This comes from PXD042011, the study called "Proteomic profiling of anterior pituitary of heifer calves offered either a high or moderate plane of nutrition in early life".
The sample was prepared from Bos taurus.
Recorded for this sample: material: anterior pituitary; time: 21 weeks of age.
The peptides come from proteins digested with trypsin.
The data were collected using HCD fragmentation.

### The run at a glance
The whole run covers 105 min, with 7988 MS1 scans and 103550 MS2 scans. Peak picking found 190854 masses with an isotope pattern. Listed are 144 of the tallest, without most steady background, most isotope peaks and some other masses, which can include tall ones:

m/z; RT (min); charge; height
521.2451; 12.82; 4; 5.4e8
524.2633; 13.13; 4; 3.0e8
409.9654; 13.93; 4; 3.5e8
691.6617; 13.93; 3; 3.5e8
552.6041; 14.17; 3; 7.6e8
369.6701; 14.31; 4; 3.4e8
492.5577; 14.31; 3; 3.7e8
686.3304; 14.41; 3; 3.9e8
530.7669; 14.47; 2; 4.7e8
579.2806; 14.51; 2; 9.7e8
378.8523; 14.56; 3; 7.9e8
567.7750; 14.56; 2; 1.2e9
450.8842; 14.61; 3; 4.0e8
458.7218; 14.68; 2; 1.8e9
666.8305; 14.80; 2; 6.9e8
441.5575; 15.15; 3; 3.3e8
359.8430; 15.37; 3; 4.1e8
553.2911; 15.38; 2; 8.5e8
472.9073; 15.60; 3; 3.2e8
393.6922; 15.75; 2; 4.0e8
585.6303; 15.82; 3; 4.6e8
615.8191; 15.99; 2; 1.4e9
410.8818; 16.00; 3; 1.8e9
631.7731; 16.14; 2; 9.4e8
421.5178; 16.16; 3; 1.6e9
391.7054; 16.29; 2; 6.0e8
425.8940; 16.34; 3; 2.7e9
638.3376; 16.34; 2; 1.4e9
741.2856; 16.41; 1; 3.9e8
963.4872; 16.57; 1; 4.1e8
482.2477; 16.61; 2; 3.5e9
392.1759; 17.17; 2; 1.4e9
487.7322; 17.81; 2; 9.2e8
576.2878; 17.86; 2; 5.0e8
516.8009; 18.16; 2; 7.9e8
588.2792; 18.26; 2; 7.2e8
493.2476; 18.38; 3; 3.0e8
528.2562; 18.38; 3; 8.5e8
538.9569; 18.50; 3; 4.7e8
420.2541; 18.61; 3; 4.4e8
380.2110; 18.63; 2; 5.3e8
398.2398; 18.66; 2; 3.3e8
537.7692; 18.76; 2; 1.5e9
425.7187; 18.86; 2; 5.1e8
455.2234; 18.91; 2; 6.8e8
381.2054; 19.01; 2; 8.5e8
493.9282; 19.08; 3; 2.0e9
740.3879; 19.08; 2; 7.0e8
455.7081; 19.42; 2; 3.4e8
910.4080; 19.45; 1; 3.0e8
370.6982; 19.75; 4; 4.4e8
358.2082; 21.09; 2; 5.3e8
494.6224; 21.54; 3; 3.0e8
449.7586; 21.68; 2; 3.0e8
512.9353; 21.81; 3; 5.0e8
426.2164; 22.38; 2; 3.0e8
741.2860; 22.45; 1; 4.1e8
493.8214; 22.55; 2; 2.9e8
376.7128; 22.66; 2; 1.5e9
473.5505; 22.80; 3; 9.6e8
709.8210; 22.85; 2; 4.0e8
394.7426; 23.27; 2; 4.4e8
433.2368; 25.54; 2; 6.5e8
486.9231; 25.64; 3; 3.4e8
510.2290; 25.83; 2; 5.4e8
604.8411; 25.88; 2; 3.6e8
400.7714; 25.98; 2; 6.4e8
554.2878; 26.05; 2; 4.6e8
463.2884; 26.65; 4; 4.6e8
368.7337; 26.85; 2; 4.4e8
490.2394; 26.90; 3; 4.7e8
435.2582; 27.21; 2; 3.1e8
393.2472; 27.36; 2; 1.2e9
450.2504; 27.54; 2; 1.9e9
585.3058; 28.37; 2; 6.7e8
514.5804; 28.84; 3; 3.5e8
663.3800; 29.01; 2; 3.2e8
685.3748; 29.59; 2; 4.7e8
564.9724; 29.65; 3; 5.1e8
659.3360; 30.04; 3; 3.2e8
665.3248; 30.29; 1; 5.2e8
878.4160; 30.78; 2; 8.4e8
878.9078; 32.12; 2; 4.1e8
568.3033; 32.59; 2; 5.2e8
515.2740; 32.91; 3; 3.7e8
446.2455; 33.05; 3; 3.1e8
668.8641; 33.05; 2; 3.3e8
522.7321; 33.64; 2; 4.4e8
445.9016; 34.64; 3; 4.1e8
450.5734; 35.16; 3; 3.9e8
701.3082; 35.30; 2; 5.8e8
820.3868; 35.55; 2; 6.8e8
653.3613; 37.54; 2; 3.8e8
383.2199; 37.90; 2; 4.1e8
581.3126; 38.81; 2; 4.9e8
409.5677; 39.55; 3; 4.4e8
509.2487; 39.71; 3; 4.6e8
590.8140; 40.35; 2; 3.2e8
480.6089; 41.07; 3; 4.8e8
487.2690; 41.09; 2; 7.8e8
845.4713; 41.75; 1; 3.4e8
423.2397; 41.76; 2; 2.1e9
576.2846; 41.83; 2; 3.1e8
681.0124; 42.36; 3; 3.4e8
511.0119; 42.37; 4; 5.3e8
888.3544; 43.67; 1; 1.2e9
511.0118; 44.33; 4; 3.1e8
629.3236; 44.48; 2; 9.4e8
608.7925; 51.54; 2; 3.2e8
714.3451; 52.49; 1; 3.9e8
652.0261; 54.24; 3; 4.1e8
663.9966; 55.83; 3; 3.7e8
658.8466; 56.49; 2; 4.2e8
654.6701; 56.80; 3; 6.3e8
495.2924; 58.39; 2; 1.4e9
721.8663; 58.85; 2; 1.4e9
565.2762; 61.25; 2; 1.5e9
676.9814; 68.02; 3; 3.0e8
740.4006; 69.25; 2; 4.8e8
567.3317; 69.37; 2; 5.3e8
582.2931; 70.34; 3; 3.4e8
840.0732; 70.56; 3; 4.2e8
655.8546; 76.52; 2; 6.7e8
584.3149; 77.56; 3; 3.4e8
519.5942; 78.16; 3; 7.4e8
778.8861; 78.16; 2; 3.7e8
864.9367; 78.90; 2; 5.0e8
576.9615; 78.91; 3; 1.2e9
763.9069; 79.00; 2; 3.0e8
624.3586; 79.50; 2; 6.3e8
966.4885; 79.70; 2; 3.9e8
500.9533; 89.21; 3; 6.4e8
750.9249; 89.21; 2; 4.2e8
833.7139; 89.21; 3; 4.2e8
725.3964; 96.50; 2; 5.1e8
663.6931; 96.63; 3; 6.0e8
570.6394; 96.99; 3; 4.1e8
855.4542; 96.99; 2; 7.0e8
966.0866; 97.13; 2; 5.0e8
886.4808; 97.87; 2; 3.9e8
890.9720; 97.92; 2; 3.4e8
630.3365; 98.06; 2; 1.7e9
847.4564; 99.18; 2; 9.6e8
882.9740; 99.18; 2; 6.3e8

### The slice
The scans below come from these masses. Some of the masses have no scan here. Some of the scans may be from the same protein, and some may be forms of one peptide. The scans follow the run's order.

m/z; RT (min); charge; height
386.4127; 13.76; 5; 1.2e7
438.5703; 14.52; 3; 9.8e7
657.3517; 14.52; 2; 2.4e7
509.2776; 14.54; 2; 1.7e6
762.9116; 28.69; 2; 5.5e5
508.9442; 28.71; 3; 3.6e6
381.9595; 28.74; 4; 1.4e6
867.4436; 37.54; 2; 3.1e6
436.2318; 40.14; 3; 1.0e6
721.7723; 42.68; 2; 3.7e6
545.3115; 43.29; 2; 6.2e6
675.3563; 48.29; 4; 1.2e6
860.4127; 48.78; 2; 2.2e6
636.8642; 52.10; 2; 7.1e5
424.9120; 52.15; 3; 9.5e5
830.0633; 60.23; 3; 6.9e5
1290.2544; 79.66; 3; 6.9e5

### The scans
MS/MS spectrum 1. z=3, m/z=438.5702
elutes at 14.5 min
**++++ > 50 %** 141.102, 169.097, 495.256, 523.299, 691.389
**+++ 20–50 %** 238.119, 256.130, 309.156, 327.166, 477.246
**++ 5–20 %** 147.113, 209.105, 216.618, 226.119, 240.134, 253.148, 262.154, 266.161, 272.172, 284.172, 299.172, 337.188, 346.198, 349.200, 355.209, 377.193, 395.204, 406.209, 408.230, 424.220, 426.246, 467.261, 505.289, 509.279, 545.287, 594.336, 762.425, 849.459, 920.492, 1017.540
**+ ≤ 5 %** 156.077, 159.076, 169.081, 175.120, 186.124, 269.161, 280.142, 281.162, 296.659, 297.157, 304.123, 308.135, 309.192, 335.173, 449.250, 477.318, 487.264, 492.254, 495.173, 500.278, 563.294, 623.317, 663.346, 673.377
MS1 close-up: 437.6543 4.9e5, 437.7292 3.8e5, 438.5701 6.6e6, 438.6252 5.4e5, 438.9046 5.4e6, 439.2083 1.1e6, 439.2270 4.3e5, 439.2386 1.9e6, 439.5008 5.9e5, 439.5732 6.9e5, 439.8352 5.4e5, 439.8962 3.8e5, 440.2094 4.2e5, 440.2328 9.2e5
Rank 1: GAPAPASAPAPAAHK
Confidence: very high
From: H1.10 linker histone (H1-10, F1MMU4)
Peaks accounted for: 147.113 y1 +K | 284.172 y2 +H | 355.209 y3 +A | 426.246 y4 +A | 523.299 y5 +P | 262.154 y5^2 | 594.336 y6 +A | 691.389 y7 +P | 346.198 y7^2 | 762.425 y8 +A | 849.459 y9 +S | 920.492 y10 +A | 1017.540 y11 +P | 509.279 y11^2 | 226.119 b3 +GAP | 297.157 b4 +A | 623.317 b8 | 266.161 y2-18 | 500.278 y11-18^2 | 269.161 a4 | 238.119 int(PAS-18) | 240.134 int(APA) | 256.130 int(PAS) | 280.142 int(AAH) | 327.166 int(APAS) | 337.188 int(APAP) | 377.193 int(PAAH) | 424.220 int(PAPAS) | 495.256 int(PAPASA) | 545.287 int(PAPAAH)

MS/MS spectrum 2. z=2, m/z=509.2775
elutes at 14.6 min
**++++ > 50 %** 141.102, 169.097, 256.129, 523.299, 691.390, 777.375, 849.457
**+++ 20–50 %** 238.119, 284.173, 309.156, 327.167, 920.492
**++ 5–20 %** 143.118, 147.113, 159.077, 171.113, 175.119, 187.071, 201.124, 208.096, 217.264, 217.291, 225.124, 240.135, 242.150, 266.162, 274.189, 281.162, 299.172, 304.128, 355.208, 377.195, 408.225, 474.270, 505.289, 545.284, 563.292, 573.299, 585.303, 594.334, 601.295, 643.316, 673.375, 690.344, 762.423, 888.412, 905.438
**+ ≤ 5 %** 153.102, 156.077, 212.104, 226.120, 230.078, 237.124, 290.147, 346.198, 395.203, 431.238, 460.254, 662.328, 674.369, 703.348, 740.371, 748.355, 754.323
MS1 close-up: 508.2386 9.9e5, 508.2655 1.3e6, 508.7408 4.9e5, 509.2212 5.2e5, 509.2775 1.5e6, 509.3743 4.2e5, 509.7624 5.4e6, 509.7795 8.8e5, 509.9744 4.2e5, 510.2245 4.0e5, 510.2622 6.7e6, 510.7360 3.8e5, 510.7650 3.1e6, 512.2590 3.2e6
Compared with scan 1, this peptide measures about 296.15 Da lighter. The two peak together, so the shorter may have broken off the longer in the ion source. Recurring here: that scan's y3, y5, y6, y7, y7^2, y8, y9 and y10. Shifted by that mass: that scan's b8 to 327.167 (b4 here).
Rank 1: PASAPAPAAHK
Confidence: very high
From: H1.10 linker histone (H1-10, F1MMU4)
Peaks accounted for: 147.113 y1 +K | 284.173 y2 +H | 355.208 y3 +A | 523.299 y5 +PA | 594.334 y6 +A | 691.390 y7 +P | 346.198 y7^2 | 762.423 y8 +A | 849.457 y9 +S | 920.492 y10 +A | 169.097 b2 +PA | 256.129 b3 +S | 327.167 b4 +A | 266.162 y2-18 | 674.369 y7-17 | 238.119 b3-18 | 309.156 b4-18 | 141.102 a2 | 299.172 a4 | 159.077 int(AS) | 240.135 int(APA) | 377.195 int(PAAH) | 408.225 int(PAPAA) | 545.284 int(PAPAAH)

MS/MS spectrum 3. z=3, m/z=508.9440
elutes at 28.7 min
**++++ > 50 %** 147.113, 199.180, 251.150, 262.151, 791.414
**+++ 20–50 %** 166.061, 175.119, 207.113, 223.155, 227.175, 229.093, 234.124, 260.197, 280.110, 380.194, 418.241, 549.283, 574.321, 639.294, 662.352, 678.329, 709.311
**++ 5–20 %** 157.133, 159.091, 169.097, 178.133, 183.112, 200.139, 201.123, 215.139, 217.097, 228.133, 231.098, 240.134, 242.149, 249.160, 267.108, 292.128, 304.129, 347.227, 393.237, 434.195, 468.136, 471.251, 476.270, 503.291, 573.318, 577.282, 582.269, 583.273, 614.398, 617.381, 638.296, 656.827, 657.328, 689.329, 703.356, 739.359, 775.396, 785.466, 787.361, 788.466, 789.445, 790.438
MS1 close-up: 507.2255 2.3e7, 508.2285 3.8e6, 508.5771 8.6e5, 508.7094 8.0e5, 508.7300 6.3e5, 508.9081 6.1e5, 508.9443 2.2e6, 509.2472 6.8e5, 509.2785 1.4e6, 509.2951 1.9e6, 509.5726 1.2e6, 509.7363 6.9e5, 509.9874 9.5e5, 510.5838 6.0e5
Rank 1: LHELNQKWESLK
Confidence: very high
From: Spectrin alpha chain, non-erythrocytic 1 (SPTAN1, A0A3Q1N827)
Peaks accounted for: 147.113 y1 +K | 260.197 y2 +L | 347.227 y3 +S | 476.270 y4 +E | 662.352 y5 +W | 790.438 y6 +K | 573.318 y9^2 +LNQ | 471.251 y11^3 +HE | 251.150 b2 +LH | 380.194 b3 +E | 223.155 a2 | 159.091 W immonium
Likely interfering peptide: C[+57.0215]FC[+57.0215]MGVSR, charge 2, m/z 508.71; its peaks: 175.119 y1 | 262.151 y2 | 418.241 y4 | 468.136 b3 | 549.283 y5 | 709.311 y6

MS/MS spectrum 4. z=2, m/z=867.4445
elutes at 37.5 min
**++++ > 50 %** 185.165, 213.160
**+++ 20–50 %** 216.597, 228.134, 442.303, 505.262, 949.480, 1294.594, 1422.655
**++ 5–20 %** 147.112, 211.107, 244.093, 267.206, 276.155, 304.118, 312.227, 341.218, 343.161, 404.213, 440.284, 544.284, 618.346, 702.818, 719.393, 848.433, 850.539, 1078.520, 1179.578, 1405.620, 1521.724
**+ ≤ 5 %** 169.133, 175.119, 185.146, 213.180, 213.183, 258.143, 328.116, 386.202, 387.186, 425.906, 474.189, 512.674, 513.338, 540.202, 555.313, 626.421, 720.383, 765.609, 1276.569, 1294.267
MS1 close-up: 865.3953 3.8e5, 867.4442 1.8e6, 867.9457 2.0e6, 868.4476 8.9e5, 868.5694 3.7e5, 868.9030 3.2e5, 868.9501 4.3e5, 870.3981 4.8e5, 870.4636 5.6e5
Rank 1: VLVQDTETETLTQEK
Confidence: very high
From: A-kinase anchoring protein 12 (AKAP12, A0AAA9U1F3)
Peaks accounted for: 147.112 y1 +K | 276.155 y2 +E | 404.213 y3 +Q | 505.262 y4 +T | 618.346 y5 +L | 719.393 y6 +T | 848.433 y7 +E | 949.480 y8 +T | 1078.520 y9 +E | 1179.578 y10 +T | 1294.594 y11 +D | 1422.655 y12 +Q | 1521.724 y13 +V | 213.160 b2 +VL | 312.227 b3 +V | 440.284 b4 +Q | 555.313 b5 +D | 258.143 y2-18 | 386.202 y3-18 | 387.186 y3-17 | 1405.620 y12-17 | 185.165 a2 | 228.134 int(VQ) | 244.093 int(QD) | 341.218 int(LVQ) | 343.161 int(VQD)

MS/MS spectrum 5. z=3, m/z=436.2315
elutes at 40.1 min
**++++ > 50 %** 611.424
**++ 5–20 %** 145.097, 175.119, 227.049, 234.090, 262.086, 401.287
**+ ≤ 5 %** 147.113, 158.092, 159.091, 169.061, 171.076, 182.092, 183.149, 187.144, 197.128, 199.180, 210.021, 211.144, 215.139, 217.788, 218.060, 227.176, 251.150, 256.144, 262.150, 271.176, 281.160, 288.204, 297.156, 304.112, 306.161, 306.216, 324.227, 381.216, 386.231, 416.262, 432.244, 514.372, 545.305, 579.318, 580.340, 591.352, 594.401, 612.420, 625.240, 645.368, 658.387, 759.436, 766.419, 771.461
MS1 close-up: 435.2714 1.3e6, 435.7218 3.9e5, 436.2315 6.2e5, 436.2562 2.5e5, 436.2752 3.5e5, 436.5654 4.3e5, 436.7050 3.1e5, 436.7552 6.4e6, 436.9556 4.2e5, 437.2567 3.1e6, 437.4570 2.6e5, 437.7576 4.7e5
Rank 1: EGGVTPWASFKK
Confidence: high
From: A-kinase anchoring protein 12 (AKAP12, A0AAA9U1F3)
Peaks accounted for: 147.113 y1 +K | 580.340 y5 | 766.419 y6 +W | 432.244 y7^2 +P | 169.061 b2-18 | 159.091 W immonium

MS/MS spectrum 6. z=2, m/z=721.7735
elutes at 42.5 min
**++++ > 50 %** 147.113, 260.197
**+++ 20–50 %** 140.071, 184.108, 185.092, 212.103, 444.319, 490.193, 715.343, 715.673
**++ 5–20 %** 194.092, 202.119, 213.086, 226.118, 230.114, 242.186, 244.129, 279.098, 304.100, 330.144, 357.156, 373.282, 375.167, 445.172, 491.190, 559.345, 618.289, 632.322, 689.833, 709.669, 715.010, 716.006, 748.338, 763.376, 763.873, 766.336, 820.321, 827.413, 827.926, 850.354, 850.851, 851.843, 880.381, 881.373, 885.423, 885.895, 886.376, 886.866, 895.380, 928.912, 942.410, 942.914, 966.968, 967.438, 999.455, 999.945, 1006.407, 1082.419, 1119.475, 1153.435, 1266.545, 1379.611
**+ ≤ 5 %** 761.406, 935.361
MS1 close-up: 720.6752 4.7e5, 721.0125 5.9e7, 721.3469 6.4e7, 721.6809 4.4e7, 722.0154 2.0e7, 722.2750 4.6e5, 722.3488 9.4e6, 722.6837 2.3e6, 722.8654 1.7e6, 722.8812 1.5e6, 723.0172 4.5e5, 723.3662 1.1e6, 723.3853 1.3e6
Rank 1: unidentified

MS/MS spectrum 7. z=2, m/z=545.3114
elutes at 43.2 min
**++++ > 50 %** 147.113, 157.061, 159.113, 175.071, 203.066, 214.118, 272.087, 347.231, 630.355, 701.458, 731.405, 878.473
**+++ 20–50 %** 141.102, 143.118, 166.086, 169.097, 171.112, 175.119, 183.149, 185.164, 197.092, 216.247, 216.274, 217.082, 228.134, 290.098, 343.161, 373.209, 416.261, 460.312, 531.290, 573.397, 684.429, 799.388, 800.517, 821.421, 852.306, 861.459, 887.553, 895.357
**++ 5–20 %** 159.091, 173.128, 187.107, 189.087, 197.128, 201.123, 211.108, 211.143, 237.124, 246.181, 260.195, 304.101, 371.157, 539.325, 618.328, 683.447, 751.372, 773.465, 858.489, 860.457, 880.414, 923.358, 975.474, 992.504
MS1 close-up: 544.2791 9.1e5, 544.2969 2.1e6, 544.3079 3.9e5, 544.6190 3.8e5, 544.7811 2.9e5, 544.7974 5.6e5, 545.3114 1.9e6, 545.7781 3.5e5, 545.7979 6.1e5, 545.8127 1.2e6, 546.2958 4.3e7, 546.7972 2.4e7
Rank 1: SDSVQLLTVK
Confidence: very high
From: A-kinase anchoring protein 12 (AKAP12, A0AAA9U1F3)
Peaks accounted for: 147.113 y1 +K | 246.181 y2 +V | 347.231 y3 +T | 460.312 y4 +L | 573.397 y5 +L | 701.458 y6 +Q | 800.517 y7 +V | 887.553 y8 +S | 203.066 b2 +SD | 290.098 b3 +S | 683.447 y6-18 | 684.429 y6-17 | 272.087 b3-18 | 371.157 b4-18 | 175.071 a2
Likely interfering peptide: VNFTVDQIR, charge 2, m/z 546.30; its peaks: 175.119 y1 | 214.118 b2 | 416.261 y3 | 531.290 y4 | 630.355 y5 | 731.405 y6 | 878.473 y7

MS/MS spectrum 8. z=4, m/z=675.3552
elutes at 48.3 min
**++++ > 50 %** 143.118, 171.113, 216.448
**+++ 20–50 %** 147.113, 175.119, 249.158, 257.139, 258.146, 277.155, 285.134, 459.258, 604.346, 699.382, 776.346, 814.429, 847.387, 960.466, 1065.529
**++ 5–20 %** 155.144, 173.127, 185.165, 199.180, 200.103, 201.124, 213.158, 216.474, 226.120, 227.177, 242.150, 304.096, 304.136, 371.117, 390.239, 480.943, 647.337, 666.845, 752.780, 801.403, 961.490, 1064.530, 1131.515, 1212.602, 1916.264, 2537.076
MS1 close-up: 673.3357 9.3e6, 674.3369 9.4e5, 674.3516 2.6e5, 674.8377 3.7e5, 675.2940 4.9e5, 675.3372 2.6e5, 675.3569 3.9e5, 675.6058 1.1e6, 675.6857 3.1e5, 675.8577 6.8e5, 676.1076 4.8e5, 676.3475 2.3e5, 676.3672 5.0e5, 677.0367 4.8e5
Rank 1: VAATSIEGSRVDDQRLEEVALPSQK
Confidence: high
From: A-kinase anchoring protein 12 (AKAP12, A0AAA9U1F3)
Peaks accounted for: 147.113 y1 +K | 459.258 y4 +PSQ | 699.382 y12^2 | 814.429 y14^2 +DD | 171.113 b2 +VA | 242.150 b3 +A | 1212.602 b23^2 | 258.146 y2-17 | 143.118 a2

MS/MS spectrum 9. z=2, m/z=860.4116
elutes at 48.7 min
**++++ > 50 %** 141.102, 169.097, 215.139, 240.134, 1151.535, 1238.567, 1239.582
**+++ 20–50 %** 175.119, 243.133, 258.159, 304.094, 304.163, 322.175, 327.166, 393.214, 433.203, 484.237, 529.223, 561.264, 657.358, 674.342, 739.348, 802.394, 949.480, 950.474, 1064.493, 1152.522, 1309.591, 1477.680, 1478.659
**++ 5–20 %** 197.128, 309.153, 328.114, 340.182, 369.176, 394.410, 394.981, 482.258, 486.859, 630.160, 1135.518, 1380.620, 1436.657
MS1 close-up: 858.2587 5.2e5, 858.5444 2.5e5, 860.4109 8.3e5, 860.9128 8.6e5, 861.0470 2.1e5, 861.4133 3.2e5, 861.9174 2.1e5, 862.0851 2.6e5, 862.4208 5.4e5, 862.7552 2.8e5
Rank 1: ELPAASSDFQLQEER
Confidence: very high
From: A-kinase anchoring protein 12 (AKAP12, A0AAA9U1F3)
Peaks accounted for: 175.119 y1 +R | 304.163 y2 +E | 433.203 y3 +E | 561.264 y4 +Q | 674.342 y5 +L | 802.394 y6 +Q | 949.480 y7 +F | 1064.493 y8 +D | 1151.535 y9 +S | 1238.567 y10 +S | 1309.591 y11 +A | 1380.620 y12 +A | 1477.680 y13 +P | 739.348 y13^2 | 243.133 b2 +EL | 340.182 b3 +P | 482.258 b5 +AA | 322.175 b3-18 | 393.214 b4-18 | 215.139 a2 | 141.102 int(PA-28) | 169.097 int(PA) | 240.134 int(PAA) | 327.166 int(PAAS) | 529.223 int(PAASSD)

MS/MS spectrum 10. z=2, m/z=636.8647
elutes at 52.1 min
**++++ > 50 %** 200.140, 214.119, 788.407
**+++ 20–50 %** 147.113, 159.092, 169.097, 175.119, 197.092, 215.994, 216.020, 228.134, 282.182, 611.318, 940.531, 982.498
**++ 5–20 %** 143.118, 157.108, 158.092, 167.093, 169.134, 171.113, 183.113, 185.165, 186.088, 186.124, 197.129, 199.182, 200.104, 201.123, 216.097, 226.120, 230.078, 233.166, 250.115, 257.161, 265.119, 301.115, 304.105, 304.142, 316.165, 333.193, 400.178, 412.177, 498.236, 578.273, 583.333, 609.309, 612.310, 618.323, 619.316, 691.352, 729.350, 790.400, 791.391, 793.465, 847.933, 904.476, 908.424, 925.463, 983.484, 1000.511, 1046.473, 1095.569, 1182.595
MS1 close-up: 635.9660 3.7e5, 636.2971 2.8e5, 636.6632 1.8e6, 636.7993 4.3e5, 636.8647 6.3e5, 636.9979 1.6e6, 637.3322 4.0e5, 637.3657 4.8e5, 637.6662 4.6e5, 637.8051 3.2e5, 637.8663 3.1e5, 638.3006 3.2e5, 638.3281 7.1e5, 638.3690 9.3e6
Rank 1: RLAQNPLFWK
Confidence: high
From: Protein Hikeshi (HIKESHI, Q56JY0)
Peaks accounted for: 147.113 y1 +K | 333.193 y2 +W | 583.333 b5 | 793.465 b7 +PL | 940.531 b8 +F | 316.165 y2-17 | 159.092 W immonium

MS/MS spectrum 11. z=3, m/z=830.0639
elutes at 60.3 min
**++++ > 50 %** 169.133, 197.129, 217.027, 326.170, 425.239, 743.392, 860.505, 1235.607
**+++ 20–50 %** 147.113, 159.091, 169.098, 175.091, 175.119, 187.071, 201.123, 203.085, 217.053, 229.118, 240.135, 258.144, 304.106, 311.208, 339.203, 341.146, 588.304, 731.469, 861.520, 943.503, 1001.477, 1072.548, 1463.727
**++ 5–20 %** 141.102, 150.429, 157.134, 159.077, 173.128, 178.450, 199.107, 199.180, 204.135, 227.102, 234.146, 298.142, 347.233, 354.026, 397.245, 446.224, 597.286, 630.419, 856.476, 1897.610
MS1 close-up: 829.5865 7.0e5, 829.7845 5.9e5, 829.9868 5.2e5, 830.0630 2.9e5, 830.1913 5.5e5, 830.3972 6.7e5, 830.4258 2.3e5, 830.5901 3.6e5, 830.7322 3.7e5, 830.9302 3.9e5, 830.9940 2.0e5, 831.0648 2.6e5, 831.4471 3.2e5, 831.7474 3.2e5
Rank 1: MAEGLEHTDEEEGTVETVAILSK
Confidence: high
From: A-kinase anchoring protein 12 (AKAP12, A0AAA9U1F3)
Peaks accounted for: 147.113 y1 +K | 234.146 y2 +S | 347.233 y3 +L | 630.419 y6 +VAI | 731.469 y7 +T | 860.505 y8 +E | 203.085 b2 +MA | 175.091 a2

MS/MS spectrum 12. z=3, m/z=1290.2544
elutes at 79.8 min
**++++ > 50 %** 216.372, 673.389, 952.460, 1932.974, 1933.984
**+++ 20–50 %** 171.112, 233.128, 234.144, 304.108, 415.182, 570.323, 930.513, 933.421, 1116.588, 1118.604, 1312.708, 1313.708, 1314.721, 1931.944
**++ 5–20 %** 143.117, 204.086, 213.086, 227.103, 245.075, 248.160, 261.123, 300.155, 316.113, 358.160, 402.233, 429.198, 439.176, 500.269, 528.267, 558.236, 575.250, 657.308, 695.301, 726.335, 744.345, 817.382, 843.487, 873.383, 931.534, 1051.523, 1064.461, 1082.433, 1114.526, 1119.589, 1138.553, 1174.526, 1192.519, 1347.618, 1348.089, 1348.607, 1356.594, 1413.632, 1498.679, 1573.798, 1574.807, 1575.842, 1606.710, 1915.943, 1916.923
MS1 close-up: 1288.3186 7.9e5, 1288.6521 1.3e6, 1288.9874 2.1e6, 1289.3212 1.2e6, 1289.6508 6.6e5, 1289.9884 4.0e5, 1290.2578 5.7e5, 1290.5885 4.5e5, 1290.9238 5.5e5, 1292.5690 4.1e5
Rank 1: VAEDLESEGLMAEEVQAVQQQ[+0.9840]EVYGAMPRDESDSK
Confidence: very low
Other possibilities: VAEDLESEGLMAEEVQAVQQ[+0.9840]QEVYGAMPRDESDSK, very low; VAEDLESEGLMAEEVQAVQ[+0.9840]QQEVYGAMPRDESDSK, very low; VAEDLESEGLMAEEVQ[+0.9840]AVQQQEVYGAMPRDESDSK, very low
The site of the modification is ambiguous.
From: Spectrin alpha chain, non-erythrocytic 1 (SPTAN1, A0A3Q1N827)
Peaks accounted for under the best match: 234.144 y2 +SK | 933.421 y8 | 1064.461 y9 +M | 1192.519 y11 +GA | 1348.089 y24^2 | 1413.632 y25^2 +M | 1498.679 y27^2 +GL | 1606.710 y29^2 +SE | 171.112 b2 +VA | 300.155 b3 +E | 415.182 b4 +D | 528.267 b5 +L | 657.308 b6 +E | 744.345 b7 +S | 873.383 b8 +E | 1174.526 b11 +GLM | 726.335 b7-18 | 1356.594 b13-18 | 143.117 a2 | 500.269 a5 | 316.113 int(AED) | 358.160 int(EDL) | 429.198 int(AEDL)

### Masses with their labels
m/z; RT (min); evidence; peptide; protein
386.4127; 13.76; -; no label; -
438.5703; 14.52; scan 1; GAPAPASAPAPAAHK; H1-10
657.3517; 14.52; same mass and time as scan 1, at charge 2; GAPAPASAPAPAAHK; H1-10
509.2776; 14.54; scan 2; PASAPAPAAHK; H1-10
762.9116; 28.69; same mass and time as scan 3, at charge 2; LHELNQKWESLK; SPTAN1
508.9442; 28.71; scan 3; LHELNQKWESLK; SPTAN1
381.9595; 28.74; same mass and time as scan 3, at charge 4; LHELNQKWESLK; SPTAN1
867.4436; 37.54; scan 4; VLVQDTETETLTQEK; AKAP12
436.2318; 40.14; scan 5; EGGVTPWASFKK; AKAP12
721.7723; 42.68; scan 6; no label; -
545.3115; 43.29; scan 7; SDSVQLLTVK; AKAP12
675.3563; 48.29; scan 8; VAATSIEGSRVDDQRLEEVALPSQK; AKAP12
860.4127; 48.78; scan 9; ELPAASSDFQLQEER; AKAP12
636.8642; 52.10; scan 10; RLAQNPLFWK; HIKESHI
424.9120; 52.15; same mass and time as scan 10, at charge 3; RLAQNPLFWK; HIKESHI
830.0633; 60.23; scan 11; MAEGLEHTDEEEGTVETVAILSK; AKAP12
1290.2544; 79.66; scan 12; VAEDLESEGLMAEEVQAVQQQ[+0.9840]EVYGAMPRDESDSK (site uncertain); SPTAN1

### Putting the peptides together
- Scans 1 and 2: 2 peptides of H1.10 linker histone (H1-10, F1MMU4). These scans cover residues 266-280 of its 350 residues.
- Scans 3 and 12: 2 peptides of Spectrin alpha chain, non-erythrocytic 1 (SPTAN1, A0A3Q1N827). These scans cover residues 865-876 and 1153-1187 of its 2498 residues.
- Scans 4, 5, 7, 8, 9 and 11: 6 peptides of A-kinase anchoring protein 12 (AKAP12, A0AAA9U1F3). These scans cover residues 95-104, 495-506, 979-993, 1101-1115, 1119-1141 and 1521-1545 of its 1656 residues.